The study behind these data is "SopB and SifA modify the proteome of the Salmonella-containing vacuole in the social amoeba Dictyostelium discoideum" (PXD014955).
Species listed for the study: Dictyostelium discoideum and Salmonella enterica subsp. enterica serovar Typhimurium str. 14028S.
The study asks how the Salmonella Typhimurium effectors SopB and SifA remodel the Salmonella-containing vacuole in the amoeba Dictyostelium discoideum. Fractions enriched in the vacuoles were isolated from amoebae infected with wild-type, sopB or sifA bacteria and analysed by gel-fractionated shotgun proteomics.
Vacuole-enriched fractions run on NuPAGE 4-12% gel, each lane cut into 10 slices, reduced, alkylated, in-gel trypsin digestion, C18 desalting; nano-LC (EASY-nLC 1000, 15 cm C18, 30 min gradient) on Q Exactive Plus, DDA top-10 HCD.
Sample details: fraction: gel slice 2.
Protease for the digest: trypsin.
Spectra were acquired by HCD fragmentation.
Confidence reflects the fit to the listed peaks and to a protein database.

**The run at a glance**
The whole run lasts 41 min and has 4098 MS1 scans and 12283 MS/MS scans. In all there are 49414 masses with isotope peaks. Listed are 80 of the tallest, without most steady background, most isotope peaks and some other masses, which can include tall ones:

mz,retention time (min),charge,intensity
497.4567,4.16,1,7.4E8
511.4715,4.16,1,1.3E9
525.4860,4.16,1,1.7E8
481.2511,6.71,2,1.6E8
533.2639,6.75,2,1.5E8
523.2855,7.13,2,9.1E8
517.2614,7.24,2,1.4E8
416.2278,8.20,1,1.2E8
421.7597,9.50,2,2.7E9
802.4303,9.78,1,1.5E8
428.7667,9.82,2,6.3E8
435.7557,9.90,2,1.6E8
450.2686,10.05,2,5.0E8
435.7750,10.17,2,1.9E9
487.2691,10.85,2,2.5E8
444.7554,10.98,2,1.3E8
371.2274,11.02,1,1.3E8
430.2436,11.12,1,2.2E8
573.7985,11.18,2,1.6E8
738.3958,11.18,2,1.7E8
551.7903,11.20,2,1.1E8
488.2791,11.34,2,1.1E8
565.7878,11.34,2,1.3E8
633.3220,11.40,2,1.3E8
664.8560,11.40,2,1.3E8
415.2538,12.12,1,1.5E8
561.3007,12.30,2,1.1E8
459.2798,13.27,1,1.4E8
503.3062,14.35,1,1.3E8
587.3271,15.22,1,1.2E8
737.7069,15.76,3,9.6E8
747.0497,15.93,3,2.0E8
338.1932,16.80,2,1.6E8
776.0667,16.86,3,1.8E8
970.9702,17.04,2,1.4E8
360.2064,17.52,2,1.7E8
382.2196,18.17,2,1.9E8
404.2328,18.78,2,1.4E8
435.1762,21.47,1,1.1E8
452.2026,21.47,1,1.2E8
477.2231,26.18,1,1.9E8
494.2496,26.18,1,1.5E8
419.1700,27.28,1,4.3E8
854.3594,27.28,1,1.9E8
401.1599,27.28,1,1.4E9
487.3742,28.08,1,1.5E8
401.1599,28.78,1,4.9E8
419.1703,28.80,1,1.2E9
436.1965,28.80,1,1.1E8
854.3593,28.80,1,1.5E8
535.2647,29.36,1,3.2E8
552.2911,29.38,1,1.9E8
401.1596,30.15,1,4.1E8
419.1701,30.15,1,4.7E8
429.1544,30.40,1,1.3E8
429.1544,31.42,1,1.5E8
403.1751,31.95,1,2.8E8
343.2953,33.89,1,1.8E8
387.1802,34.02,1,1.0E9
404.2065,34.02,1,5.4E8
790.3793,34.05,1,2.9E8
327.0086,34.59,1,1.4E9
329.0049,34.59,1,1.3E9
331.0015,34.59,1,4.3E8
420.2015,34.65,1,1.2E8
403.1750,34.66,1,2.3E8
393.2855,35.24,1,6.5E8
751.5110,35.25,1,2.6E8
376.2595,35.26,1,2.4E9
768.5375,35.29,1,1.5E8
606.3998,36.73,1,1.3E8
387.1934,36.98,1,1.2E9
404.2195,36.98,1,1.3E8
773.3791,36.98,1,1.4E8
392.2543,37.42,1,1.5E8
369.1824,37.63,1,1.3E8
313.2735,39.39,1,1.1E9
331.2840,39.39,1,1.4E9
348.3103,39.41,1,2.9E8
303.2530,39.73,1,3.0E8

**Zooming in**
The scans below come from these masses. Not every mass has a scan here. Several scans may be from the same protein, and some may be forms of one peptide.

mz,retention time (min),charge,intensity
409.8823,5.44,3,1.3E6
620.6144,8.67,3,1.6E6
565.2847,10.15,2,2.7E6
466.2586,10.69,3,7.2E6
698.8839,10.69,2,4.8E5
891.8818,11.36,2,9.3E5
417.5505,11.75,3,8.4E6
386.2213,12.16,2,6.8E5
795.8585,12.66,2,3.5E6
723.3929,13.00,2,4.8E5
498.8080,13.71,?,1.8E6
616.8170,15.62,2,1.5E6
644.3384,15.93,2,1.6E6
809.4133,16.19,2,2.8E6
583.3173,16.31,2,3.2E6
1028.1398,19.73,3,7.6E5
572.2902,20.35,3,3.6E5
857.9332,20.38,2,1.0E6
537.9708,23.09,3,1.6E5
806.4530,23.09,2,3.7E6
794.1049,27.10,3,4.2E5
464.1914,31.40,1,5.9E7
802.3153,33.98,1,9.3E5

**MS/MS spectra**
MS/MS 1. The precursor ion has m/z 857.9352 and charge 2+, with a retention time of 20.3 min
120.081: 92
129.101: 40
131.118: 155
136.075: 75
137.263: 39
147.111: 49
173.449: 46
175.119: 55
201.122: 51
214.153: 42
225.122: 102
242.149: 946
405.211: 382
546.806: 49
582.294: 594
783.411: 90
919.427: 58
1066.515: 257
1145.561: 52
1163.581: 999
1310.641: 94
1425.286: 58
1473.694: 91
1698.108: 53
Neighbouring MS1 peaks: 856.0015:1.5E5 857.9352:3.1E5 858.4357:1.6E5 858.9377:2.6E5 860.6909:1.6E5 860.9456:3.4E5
Match: IQYFPPADLFANYR
Conf.: 90%
Explained peaks: 120.081 Imm-F | 136.075 Imm-Y | 175.119 y1+ | 214.153 a2+ | 225.122 b2-NH3+ | 242.149 b2+ | 405.211 b3+ | 582.294 y10++ | 783.411 y6+ | 1066.515 y9+ | 1145.561 y10-H2O+ | 1163.581 y10+ | 1310.641 y11+ | 1473.694 y12+

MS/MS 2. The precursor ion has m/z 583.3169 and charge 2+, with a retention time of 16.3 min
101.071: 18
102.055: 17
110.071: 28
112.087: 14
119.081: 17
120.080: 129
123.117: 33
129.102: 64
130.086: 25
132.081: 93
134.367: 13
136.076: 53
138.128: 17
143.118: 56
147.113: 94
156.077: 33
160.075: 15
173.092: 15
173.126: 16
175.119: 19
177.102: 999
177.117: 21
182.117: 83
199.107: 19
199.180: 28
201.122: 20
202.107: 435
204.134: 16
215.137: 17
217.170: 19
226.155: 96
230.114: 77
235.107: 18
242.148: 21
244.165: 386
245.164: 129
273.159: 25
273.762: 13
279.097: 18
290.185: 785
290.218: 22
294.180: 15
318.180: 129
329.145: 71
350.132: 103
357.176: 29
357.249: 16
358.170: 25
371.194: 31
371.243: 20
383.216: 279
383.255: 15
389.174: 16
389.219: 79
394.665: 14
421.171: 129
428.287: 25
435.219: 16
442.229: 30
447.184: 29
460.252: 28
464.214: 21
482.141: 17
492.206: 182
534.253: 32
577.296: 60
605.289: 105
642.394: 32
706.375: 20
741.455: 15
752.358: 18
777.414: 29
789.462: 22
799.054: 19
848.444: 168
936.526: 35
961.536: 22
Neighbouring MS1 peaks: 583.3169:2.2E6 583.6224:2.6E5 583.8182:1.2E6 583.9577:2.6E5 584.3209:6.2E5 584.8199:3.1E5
Match: [+57.0215]-FLAAYDAIPK
Conf.: 90%
Explained peaks: 120.080 Imm-F | 129.102 y1-H2O+ | 130.086 y1-NH3+ | 136.076 Imm-Y | 147.113 y1+ | 177.102 a1+ | 226.155 y2-H2O+ | 235.107 internal AY | 244.165 y2+ | 279.097 internal YD | 290.185 a2+ | 318.180 b2+ | 350.132 internal AYD | 357.249 y3+ | 389.219 b3+ | 421.171 internal AAYD | 428.287 y4+ | 460.252 b4+ | 706.375 y6+ | 777.414 y7+ | 848.444 y8+ | 961.536 y9+

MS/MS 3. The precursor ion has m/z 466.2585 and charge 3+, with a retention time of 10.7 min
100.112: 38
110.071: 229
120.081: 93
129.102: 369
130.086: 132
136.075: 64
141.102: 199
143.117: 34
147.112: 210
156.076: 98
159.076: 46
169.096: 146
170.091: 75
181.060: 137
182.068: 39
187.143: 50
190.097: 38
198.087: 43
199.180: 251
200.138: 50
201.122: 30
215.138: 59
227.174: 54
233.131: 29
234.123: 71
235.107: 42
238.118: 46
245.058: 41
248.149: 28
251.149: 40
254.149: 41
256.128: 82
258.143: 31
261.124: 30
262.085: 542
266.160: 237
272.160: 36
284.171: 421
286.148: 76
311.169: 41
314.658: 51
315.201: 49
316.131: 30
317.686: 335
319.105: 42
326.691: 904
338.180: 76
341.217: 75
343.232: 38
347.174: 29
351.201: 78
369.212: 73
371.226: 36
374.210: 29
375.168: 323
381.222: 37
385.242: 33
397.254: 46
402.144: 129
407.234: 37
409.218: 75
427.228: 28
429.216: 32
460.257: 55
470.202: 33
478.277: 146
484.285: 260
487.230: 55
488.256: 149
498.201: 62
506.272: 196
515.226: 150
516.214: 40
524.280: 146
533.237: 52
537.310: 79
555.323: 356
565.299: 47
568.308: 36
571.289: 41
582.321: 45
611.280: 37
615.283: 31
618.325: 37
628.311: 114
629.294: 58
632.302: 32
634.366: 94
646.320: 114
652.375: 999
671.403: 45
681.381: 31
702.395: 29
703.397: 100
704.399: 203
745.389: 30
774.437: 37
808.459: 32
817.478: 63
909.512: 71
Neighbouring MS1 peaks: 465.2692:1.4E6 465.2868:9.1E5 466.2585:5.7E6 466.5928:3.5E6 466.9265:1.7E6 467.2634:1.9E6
Match: NM[+15.9949]IITGVPASIHK
Conf.: 99%
Explained peaks: 110.071 Imm-H | 129.102 y1-H2O+ | 130.086 y1-NH3+ | 141.102 internal PA-CO | 147.112 y1+ | 159.076 internal TG | 169.096 internal PA | 187.143 internal IT-CO | 198.087 b2-CH4SO+ | 199.180 internal II-CO | 201.122 internal SI | 215.138 internal IT | 227.174 internal II | 233.131 internal M[+15.9949]I-CO | 238.118 internal PAS-H2O | 245.058 b2-NH3+ | 251.149 internal IH | 254.149 internal GVP | 256.128 internal PAS | 258.143 internal TGV | 261.124 internal M[+15.9949]I | 262.085 b2+ | 266.160 y2-H2O+ | 272.160 internal ITG | 284.171 y2+ | 311.169 b3-CH4SO+ | 317.686 y6-H2O++ | 326.691 y6++ | 338.180 internal SIH | 347.174 a3+ | 369.212 internal PASI | 371.226 internal ITGV | 374.210 internal M[+15.9949]II | 375.168 b3+ | 385.242 internal IITG | 397.254 y3+ | 409.218 internal ASIH | 460.257 parent-H2O+++ | 484.285 y4+ | 488.256 b4+ | 506.272 internal PASIH | 537.310 y5-H2O+ | 555.323 y5+ | 571.289 b5-H2O+ | 582.321 b6-CH4SO+ | 618.325 a6+ | 628.311 b6-H2O+ | 629.294 b6-NH3+ | 634.366 y6-H2O+ | 646.320 b6+ | 652.375 y6+ | 745.389 b7+ | 808.459 y8+ | 909.512 y9+

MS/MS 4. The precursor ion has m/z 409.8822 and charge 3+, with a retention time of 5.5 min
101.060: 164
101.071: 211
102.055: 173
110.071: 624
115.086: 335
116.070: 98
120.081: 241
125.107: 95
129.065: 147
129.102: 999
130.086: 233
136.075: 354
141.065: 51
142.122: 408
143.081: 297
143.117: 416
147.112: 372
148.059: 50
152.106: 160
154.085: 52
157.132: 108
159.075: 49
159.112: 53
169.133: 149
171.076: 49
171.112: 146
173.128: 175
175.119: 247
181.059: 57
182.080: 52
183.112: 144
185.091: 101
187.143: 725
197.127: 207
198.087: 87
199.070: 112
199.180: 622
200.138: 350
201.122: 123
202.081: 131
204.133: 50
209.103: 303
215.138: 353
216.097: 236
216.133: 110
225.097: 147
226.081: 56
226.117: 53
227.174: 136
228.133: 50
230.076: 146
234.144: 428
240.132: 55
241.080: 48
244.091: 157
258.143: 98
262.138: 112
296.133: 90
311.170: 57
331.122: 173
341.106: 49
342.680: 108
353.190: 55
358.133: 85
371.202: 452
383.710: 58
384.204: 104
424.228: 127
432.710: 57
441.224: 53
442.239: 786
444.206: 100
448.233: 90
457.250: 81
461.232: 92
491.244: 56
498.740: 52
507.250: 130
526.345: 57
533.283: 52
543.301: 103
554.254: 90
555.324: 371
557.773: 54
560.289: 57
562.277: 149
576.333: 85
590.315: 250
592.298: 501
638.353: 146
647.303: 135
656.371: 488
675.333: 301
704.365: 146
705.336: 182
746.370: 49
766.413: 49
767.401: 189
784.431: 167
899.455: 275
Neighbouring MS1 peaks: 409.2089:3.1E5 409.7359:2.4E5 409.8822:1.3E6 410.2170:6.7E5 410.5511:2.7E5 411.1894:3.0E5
Match: LTNDQTIAHSK
Conf.: 99%
Explained peaks: 101.071 Imm-Q | 110.071 Imm-H | 129.102 y1-H2O+ | 130.086 y1-NH3+ | 147.112 y1+ | 187.143 a2+ | 197.127 b2-H2O+ | 215.138 b2+ | 216.133 y2-H2O+ | 234.144 y2+ | 296.133 internal AHS | 311.170 b3-H2O+ | 331.122 internal TND | 353.190 y3-H2O+ | 358.133 internal NDQ | 371.202 y3+ | 383.710 y7-H2O++ | 384.204 y7-NH3++ | 424.228 y4-H2O+ | 441.224 y8-H2O++ | 442.239 y4+ | 444.206 b4+ | 498.740 y9-NH3++ | 507.250 y9++ | 554.254 b5-H2O+ | 555.324 y5+ | 557.773 y10++ | 638.353 y6-H2O+ | 656.371 y6+ | 766.413 y7-H2O+ | 767.401 y7-NH3+ | 784.431 y7+ | 899.455 y8+

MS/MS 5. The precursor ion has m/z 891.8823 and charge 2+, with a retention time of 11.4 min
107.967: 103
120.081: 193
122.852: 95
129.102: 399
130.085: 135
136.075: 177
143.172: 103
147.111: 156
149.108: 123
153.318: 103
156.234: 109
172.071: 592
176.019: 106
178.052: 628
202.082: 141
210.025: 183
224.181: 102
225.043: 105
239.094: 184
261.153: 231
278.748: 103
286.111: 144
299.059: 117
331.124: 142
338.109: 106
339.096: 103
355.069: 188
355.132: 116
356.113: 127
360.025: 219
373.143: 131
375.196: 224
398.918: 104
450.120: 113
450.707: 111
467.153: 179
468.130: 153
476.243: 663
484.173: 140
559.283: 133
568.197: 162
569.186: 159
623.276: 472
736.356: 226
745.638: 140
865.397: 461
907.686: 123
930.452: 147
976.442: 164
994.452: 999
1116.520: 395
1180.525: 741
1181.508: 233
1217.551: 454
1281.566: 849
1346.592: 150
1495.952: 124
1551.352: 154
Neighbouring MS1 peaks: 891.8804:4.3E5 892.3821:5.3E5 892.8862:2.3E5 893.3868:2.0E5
Match: GNNSETWEELM[+15.9949]TNNK
Conf.: 99%
Explained peaks: 129.102 y1-H2O+ | 130.085 y1-NH3+ | 147.111 y1+ | 172.071 b2+ | 202.082 internal NS | 261.153 y2+ | 286.111 b3+ | 331.124 internal NSE | 355.132 b4-H2O+ | 356.113 b4-NH3+ | 373.143 b4+ | 375.196 y3+ | 476.243 y4+ | 484.173 b5-H2O+ | 623.276 y5+ | 736.356 y6+ | 865.397 y7+ | 976.442 y8-H2O+ | 994.452 y8+ | 1116.520 y9-CH4SO+ | 1180.525 y9+ | 1281.566 y10+

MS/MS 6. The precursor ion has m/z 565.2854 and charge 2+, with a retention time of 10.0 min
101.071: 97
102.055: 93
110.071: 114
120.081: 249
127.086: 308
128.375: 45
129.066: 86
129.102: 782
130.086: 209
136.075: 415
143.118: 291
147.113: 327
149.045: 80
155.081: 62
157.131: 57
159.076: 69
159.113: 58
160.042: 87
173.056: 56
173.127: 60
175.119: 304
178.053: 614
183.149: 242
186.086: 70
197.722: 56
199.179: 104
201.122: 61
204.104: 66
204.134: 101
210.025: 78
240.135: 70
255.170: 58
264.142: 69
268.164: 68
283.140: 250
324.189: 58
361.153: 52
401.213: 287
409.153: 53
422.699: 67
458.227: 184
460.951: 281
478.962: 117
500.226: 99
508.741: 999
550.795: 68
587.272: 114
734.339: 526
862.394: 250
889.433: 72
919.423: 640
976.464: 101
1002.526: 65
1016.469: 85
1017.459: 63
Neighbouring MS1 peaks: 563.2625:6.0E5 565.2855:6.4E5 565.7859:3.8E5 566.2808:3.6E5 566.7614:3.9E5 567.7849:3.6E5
Match: LPGQFE[+57.0215]PER
Conf.: 55%
Runners-up: LPGQFEPE[+57.0215]R, probability 15%
The peaks do not settle the modification site.
Explained peaks, assuming the first: 101.071 Imm-Q | 102.055 Imm-E | 120.081 Imm-F | 175.119 y1+ | 183.149 a2+ | 268.164 b3+ | 283.140 internal PGQ | 401.213 y3+ | 422.699 y6-H2O++ | 500.226 y8-NH3++ | 508.741 y8++ | 587.272 y4+ | 734.339 y5+ | 862.394 y6+ | 919.423 y7+ | 1016.469 y8+

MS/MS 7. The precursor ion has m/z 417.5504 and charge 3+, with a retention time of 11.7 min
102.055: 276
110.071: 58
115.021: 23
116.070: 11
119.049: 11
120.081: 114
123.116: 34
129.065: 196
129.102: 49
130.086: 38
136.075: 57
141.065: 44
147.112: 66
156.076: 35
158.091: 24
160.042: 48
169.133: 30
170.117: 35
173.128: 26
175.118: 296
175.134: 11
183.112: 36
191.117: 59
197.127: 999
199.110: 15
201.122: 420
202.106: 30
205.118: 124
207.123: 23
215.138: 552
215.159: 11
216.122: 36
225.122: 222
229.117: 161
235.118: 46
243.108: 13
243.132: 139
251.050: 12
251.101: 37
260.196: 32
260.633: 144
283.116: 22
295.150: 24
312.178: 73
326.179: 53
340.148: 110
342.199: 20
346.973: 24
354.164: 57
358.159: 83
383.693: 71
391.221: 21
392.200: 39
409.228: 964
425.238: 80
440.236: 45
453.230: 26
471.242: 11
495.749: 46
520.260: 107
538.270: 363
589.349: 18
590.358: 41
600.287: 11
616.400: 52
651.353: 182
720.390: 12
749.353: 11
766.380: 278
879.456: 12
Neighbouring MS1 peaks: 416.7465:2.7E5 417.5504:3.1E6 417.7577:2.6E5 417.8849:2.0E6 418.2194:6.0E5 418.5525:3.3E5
Match: EIELDIEPHR
Conf.: 99%
Explained peaks: 102.055 a1+ | 110.071 Imm-H | 158.091 y1-NH3+ | 175.118 y1+ | 201.122 internal LD-CO | 205.118 y3++ | 207.123 internal PH-CO | 215.138 a2+ | 225.122 b2-H2O+ | 229.117 internal LD | 235.118 internal PH | 243.132 b2+ | 260.633 y4-H2O++ | 295.150 y2-NH3+ | 312.178 y2+ | 326.179 y5++ | 340.148 internal ELD-H2O | 342.199 internal LDI | 354.164 b3-H2O+ | 358.159 internal ELD | 383.693 y6++ | 391.221 y3-H2O+ | 392.200 y3-NH3+ | 409.228 y3+ | 440.236 y7++ | 471.242 internal IELD | 495.749 y8-H2O++ | 520.260 y4-H2O+ | 538.270 y4+ | 600.287 b5+ | 651.353 y5+ | 749.353 y6-NH3+ | 766.380 y6+ | 879.456 y7+

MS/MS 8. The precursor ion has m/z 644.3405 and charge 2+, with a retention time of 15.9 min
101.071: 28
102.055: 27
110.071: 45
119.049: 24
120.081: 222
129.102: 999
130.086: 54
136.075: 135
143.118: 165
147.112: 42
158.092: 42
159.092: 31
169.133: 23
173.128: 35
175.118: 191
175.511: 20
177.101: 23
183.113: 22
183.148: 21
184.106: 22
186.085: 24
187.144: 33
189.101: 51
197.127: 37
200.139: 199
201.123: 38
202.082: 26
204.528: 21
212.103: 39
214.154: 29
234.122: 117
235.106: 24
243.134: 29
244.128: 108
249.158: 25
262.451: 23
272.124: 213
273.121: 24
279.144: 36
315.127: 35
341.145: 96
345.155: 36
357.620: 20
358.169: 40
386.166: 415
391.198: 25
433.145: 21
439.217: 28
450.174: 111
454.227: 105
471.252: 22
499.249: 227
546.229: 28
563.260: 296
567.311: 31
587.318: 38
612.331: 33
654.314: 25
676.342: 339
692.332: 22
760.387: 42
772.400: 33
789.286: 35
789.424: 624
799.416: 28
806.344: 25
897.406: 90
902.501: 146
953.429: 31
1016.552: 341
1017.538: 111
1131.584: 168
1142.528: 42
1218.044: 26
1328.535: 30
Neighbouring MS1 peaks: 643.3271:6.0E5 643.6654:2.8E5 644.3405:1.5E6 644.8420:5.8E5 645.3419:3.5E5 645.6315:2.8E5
Match: [+57.0215]-VDNILILC[+57.0215]DR
Conf.: 90%
Explained peaks: 129.102 a1+ | 158.092 y1-NH3+ | 175.118 y1+ | 244.128 a2+ | 272.124 b2+ | 273.121 y2-NH3+ | 358.169 a3+ | 386.166 b3+ | 433.145 y3-NH3+ | 450.174 y3+ | 471.252 a4+ | 499.249 b4+ | 546.229 y4-NH3+ | 563.260 y4+ | 612.331 b5+ | 676.342 y5+ | 772.400 y6-NH3+ | 789.424 y6+ | 902.501 y7+ | 1016.552 y8+ | 1131.584 y9+

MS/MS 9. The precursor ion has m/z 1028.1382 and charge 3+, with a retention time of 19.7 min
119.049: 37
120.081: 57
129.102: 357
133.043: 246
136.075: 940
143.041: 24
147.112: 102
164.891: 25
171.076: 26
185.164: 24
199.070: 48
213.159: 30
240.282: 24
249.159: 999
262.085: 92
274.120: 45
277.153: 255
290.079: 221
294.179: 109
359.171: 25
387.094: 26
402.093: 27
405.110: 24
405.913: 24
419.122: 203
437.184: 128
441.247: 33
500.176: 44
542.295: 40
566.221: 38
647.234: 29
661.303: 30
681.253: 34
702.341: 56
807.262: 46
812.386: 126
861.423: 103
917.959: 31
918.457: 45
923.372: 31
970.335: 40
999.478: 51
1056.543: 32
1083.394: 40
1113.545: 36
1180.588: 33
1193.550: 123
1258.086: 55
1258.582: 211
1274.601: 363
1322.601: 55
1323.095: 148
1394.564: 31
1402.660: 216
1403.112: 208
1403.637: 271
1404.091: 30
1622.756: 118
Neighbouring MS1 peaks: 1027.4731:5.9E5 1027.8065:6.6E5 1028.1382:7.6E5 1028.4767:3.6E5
Match: YIC[+57.0215]EEC[+57.0215]DLYLVGYKPNEYTQTFFK selected as M+2
Conf.: 95%
Explained peaks: 120.081 Imm-F | 129.102 y1-H2O+ | 133.043 Imm-C(cam) | 136.075 Imm-Y | 147.112 y1+ | 185.164 internal LV-CO | 213.159 internal LV | 249.159 a2+ | 262.085 internal C[+57.0215]E-CO | 274.120 internal IC[+57.0215] | 277.153 b2+ | 290.079 internal C[+57.0215]E | 294.179 y2+ | 419.122 internal C[+57.0215]EE | 437.184 b3+ | 441.247 y3+ | 542.295 y4+ | 566.221 b4+ | 861.423 y14++ | 917.959 y15++ | 918.457 y15++ 13C | 970.335 b7+ | 999.478 y16++ | 1083.394 b8+ | 1113.545 y18++ | 1193.550 y19++ | 1258.086 y20++ | 1258.582 y20++ 13C | 1274.601 y10+ | 1322.601 y21++ | 1323.095 y21++ 13C | 1622.756 y13+

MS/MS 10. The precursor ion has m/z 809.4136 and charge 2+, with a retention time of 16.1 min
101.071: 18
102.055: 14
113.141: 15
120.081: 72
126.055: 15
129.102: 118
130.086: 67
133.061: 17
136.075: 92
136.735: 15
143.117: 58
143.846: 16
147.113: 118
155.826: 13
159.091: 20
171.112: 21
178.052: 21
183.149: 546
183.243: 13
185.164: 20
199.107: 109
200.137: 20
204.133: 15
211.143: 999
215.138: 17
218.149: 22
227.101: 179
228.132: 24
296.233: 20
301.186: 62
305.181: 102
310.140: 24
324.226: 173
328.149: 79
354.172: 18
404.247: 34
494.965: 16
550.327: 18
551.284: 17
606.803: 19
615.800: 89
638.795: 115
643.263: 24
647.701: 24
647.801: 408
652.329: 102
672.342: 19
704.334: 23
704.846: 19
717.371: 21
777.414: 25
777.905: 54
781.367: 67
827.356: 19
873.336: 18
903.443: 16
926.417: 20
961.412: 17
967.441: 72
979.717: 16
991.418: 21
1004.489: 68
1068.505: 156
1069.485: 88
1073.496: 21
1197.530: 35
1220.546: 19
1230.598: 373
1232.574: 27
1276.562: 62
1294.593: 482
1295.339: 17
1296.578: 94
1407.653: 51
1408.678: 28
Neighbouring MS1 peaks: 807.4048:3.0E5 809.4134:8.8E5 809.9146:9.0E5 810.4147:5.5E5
Match: LPIPETWETM[+15.9949]VSAK
Conf.: 99%
Explained peaks: 102.055 Imm-E | 129.102 y1-H2O+ | 130.086 y1-NH3+ | 147.113 y1+ | 159.091 Imm-W | 183.149 a2+ | 199.107 internal PE-CO | 200.137 y2-H2O+ | 211.143 b2+ | 218.149 y2+ | 227.101 internal PE | 296.233 a3+ | 305.181 y3+ | 310.140 internal PET-H2O | 324.226 b3+ | 328.149 internal PET | 404.247 y4+ | 550.327 b5+ | 551.284 y5+ | 615.800 y11-CH4SO++ | 638.795 y11-H2O++ | 647.801 y11++ | 652.329 y6+ | 672.342 y12-CH4SO++ | 704.334 y12++ | 717.371 y7-CH4SO+ | 777.414 parent-CH4SO++ | 781.367 y7+ | 967.441 y8+ | 1068.505 y9+ | 1197.530 y10+ | 1230.598 y11-CH4SO+ | 1294.593 y11+

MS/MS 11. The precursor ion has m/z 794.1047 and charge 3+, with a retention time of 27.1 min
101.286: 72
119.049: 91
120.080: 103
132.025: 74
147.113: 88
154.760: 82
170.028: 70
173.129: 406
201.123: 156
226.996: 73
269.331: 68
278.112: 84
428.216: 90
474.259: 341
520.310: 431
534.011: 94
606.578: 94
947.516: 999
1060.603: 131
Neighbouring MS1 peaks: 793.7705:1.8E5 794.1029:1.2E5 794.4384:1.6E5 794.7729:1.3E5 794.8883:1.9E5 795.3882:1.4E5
Match: TVANYLIC[+57.0215]LASLIPTTQPYLK selected as M+1
Conf.: 90%
Explained peaks: 147.113 y1+ | 173.129 a2+ | 201.123 b2+ | 278.112 internal NY | 474.259 y8++ | 520.310 y4+ | 947.516 y8+ | 1060.603 y9+

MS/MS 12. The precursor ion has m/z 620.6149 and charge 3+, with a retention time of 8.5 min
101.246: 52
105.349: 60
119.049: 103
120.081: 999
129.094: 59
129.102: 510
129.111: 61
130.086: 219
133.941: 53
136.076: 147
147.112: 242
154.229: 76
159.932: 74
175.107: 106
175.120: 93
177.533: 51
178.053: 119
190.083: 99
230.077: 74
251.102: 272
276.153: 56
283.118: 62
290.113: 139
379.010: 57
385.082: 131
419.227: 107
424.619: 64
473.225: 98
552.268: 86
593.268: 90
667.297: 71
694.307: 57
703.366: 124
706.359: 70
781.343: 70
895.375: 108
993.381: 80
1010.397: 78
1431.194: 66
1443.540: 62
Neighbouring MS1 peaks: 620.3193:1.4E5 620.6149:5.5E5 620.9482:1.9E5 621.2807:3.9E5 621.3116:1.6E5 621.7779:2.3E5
Match: TTKPTSSFDNNDFEEK
Conf.: 99%
Explained peaks: 120.081 Imm-F | 129.102 y1-H2O+ | 130.086 y1-NH3+ | 147.112 y1+ | 175.107 a2+ | 230.077 internal DN | 276.153 y2+ | 552.268 y4+ | 667.297 y5+ | 703.366 b7+ | 781.343 y6+ | 895.375 y7+ | 993.381 y8-NH3+ | 1010.397 y8+

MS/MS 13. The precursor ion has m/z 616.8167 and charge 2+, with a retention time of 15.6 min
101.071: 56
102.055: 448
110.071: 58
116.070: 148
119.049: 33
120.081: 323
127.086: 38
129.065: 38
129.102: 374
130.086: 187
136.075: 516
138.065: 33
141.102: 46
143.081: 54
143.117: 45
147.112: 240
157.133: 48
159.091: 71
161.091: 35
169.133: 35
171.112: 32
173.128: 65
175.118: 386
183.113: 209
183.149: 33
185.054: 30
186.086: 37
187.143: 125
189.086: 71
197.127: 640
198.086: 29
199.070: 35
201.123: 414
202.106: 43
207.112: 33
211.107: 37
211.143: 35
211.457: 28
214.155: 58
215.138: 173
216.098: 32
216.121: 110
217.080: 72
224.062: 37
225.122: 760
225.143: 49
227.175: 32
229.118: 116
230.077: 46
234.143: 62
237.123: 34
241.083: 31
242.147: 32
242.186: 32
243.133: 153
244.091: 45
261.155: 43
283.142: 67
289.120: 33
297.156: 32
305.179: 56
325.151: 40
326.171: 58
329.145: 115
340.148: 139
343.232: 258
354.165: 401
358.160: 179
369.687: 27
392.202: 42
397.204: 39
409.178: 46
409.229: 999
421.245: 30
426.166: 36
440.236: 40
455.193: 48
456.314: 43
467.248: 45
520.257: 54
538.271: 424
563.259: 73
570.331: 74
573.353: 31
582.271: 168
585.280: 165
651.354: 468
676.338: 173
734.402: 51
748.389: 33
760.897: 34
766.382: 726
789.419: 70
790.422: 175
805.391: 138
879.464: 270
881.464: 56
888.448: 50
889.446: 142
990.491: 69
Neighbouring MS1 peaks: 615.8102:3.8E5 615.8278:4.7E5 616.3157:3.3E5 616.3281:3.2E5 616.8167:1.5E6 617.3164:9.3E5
Against scan 7, the neutral mass is about 18.01 Da lighter. Shared peaks include that scan's b2+, y1+, y3+, y4+, y5+, y6+, y7+ and y7++. Shifted by that mass: that scan's b5+ to 582.271.
Match: EIE[-18.0106]LDIEPHR
Conf.: 70%
Runners-up: E[-18.0106]IELDIEPHR, probability 15%
The peaks do not settle the modification site.
Explained peaks, assuming the first: 102.055 a1+ | 110.071 Imm-H | 175.118 y1+ | 201.123 internal LD-CO | 215.138 a2+ | 225.122 b2-H2O+ | 229.118 internal LD | 243.133 b2+ | 326.171 a3+ | 340.148 internal E[-18.0106]LD | 354.165 b3+ | 358.160 internal DIE | 392.202 y3-NH3+ | 409.229 y3+ | 440.236 y7++ | 467.248 b4+ | 520.257 y4-H2O+ | 538.271 y4+ | 582.271 b5+ | 651.354 y5+ | 766.382 y6+ | 879.464 y7+ | 990.491 y8+

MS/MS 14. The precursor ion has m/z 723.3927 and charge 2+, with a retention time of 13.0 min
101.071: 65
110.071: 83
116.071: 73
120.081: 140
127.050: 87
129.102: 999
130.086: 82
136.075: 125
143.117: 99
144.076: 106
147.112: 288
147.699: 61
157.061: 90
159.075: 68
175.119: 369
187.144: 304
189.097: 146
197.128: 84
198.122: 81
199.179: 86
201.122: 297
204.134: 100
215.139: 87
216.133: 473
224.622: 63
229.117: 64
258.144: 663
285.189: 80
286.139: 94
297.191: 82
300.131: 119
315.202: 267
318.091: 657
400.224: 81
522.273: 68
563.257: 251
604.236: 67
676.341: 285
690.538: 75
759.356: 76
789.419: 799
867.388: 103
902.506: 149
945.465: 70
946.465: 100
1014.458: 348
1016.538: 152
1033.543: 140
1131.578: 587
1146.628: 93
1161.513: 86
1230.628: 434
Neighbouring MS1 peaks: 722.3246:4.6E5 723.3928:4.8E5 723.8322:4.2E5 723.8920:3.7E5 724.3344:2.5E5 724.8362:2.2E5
Relative to scan 8, the neutral mass is about 158.10 Da heavier. Shared peaks include that scan's y1+, y4+, y5+, y6+, y7+, y8+ and y9+.
Match: SKVDNILILC[+57.0215]DR
Conf.: 99%
Explained peaks: 175.119 y1+ | 198.122 b2-H2O+ | 216.133 b2+ | 297.191 b3-H2O+ | 315.202 b3+ | 563.257 y4+ | 676.341 y5+ | 789.419 y6+ | 902.506 y7+ | 1016.538 y8+ | 1131.578 y9+ | 1230.628 y10+

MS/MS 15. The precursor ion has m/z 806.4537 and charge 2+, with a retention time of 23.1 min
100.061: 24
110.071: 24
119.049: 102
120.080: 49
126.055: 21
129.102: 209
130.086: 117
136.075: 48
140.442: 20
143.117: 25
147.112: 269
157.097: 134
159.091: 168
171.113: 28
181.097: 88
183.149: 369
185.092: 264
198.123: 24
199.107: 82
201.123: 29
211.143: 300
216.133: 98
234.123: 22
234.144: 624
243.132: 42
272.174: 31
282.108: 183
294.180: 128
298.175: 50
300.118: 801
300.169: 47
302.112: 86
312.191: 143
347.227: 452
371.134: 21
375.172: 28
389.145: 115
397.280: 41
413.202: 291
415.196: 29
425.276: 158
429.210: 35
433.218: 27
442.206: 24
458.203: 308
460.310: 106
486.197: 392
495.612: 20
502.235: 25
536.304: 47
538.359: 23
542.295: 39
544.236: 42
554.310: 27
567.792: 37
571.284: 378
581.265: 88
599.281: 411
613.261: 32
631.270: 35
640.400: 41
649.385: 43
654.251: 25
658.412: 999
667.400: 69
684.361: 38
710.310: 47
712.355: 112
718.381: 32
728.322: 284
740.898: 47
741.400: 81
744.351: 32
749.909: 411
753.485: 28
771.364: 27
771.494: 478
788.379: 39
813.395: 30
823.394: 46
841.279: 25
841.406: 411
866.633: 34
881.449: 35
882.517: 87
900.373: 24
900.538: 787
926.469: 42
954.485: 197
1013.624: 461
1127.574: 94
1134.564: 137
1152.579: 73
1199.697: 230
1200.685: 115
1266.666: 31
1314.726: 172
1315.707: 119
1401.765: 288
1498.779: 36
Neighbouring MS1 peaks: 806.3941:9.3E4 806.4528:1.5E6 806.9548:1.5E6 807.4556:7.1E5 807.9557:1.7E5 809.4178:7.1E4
Match: IPSDWLELPTILSK
Conf.: 99%
Explained peaks: 129.102 y1-H2O+ | 130.086 y1-NH3+ | 147.112 y1+ | 157.097 internal PS-CO | 159.091 Imm-W | 171.113 internal PT-CO | 181.097 internal PT-H2O | 183.149 a2+ | 185.092 internal PS | 199.107 internal PT | 201.123 internal LS | 211.143 b2+ | 216.133 y2-H2O+ | 234.144 y2+ | 243.132 internal LE | 272.174 internal WL-CO | 282.108 internal PSD-H2O | 294.180 internal LPT-H2O | 298.175 b3+ | 300.118 internal PSD | 300.169 internal WL | 302.112 internal DW | 312.191 internal LPT | 347.227 y3+ | 371.134 internal SDW-H2O | 389.145 internal SDW | 413.202 b4+ | 415.196 internal DWL | 425.276 internal LPTI | 429.210 internal WLE | 460.310 y4+ | 486.197 internal PSDW | 542.295 internal WLEL | 544.236 internal DWLE | 571.284 a5+ | 581.265 b5-H2O+ | 599.281 b5+ | 640.400 y6-H2O+ | 658.412 y6+ | 728.322 internal PSDWLE | 740.898 y13-H2O++ | 741.400 y13-NH3++ | 749.909 y13++ | 753.485 y7-H2O+ | 771.494 y7+ | 823.394 b7-H2O+ | 841.406 b7+ | 900.538 y8+ | 954.485 b8+ | 1013.624 y9+ | 1152.579 b10+ | 1199.697 y10+ | 1314.726 y11+ | 1401.765 y12+

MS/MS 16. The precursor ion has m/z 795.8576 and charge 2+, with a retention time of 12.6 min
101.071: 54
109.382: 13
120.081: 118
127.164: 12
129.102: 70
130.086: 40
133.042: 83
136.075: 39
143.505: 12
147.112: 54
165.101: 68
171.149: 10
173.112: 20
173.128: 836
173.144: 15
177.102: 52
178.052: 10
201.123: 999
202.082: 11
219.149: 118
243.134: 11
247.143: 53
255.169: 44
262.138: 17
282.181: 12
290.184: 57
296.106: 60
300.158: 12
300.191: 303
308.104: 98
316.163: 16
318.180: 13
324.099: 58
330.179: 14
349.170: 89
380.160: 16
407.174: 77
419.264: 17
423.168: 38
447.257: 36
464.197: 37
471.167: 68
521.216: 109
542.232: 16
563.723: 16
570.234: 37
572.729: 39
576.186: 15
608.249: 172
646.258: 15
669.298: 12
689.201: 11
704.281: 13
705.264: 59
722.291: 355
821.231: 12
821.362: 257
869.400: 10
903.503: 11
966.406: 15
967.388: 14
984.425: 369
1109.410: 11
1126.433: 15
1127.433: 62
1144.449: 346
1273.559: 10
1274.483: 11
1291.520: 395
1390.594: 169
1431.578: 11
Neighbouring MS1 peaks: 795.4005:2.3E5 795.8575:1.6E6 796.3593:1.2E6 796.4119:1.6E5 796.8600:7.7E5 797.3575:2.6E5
Match: TVVFC[+57.0215]YVNSGDSDK
Conf.: 99%
Explained peaks: 120.081 Imm-F | 129.102 y1-H2O+ | 130.086 y1-NH3+ | 133.042 Imm-C(cam) | 136.075 Imm-Y | 147.112 y1+ | 173.128 a2+ | 201.123 b2+ | 202.082 internal NS | 219.149 internal VF-CO | 247.143 internal VF | 262.138 y2+ | 282.181 b3-H2O+ | 296.106 internal C[+57.0215]Y-CO | 300.191 b3+ | 308.104 internal FC[+57.0215] | 324.099 internal C[+57.0215]Y | 349.170 y3+ | 407.174 internal VFC[+57.0215] | 419.264 a4+ | 423.168 internal C[+57.0215]YV | 447.257 b4+ | 464.197 y4+ | 471.167 internal FC[+57.0215]Y | 521.216 y5+ | 563.723 y10-H2O++ | 570.234 internal VFC[+57.0215]Y | 572.729 y10++ | 608.249 y6+ | 646.258 y11++ | 704.281 y7-H2O+ | 705.264 y7-NH3+ | 722.291 y7+ | 821.362 y8+ | 966.406 y9-H2O+ | 967.388 y9-NH3+ | 984.425 y9+ | 1126.433 y10-H2O+ | 1127.433 y10-NH3+ | 1144.449 y10+ | 1274.483 y11-NH3+ | 1291.520 y11+ | 1390.594 y12+

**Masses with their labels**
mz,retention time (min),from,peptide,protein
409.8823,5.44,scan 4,LTNDQTIAHSK,WD40 repeat-containing protein (Q54CB5)
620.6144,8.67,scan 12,TTKPTSSFDNNDFEEK,WD40 repeat-containing protein (Q54CB5)
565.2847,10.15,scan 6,LPGQFE[+57.0215]PER (uncertain),"WD40 repeat-containing protein (Q54CB5), if the peptide is right"
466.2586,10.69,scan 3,NM[+15.9949]IITGVPASIHK,WD40 repeat-containing protein (Q54CB5)
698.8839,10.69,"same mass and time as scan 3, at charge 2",NM[+15.9949]IITGVPASIHK,WD40 repeat-containing protein (Q54CB5)
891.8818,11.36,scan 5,GNNSETWEELM[+15.9949]TNNK,WD40 repeat-containing protein (Q54CB5)
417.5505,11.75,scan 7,EIELDIEPHR,WD40 repeat-containing protein (Q54CB5)
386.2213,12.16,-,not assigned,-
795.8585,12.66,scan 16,TVVFC[+57.0215]YVNSGDSDK,WD40 repeat-containing protein (Q54CB5)
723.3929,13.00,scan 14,SKVDNILILC[+57.0215]DR,WD40 repeat-containing protein (Q54CB5)
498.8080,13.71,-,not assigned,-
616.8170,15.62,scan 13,EIE[-18.0106]LDIEPHR (site uncertain),WD40 repeat-containing protein (Q54CB5)
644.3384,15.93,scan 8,[+57.0215]-VDNILILC[+57.0215]DR,WD40 repeat-containing protein (Q54CB5)
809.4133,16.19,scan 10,LPIPETWETM[+15.9949]VSAK,WD40 repeat-containing protein (Q54CB5)
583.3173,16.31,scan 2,[+57.0215]-FLAAYDAIPK,WD40 repeat-containing protein (Q54CB5)
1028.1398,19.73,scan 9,YIC[+57.0215]EEC[+57.0215]DLYLVGYKPNEYTQTFFK selected as M+2,WD40 repeat-containing protein (Q54CB5)
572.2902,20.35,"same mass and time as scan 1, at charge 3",IQYFPPADLFANYR,WD40 repeat-containing protein (Q54CB5)
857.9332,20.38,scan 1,IQYFPPADLFANYR,WD40 repeat-containing protein (Q54CB5)
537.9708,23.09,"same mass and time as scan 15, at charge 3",IPSDWLELPTILSK,WD40 repeat-containing protein (Q54CB5)
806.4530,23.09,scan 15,IPSDWLELPTILSK,WD40 repeat-containing protein (Q54CB5)
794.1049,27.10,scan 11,TVANYLIC[+57.0215]LASLIPTTQPYLK selected as M+1,WD40 repeat-containing protein (Q54CB5)
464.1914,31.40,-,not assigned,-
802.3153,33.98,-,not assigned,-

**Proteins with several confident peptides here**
- Scans 1, 2, 3, 4, 5, 7, 8, 9, 10, 11, 12, 13, 14, 15 and 16: 14 peptides of WD40 repeat-containing protein (DDB_G0293070, Q54CB5). These scans cover residues 47-62, 151-171, 180-193, 313-341, 353-365, 371-381, 387-396, 412-425, 447-460, 485-508 and 557-578 of its 2430 residues. Scan 6 may belong here too.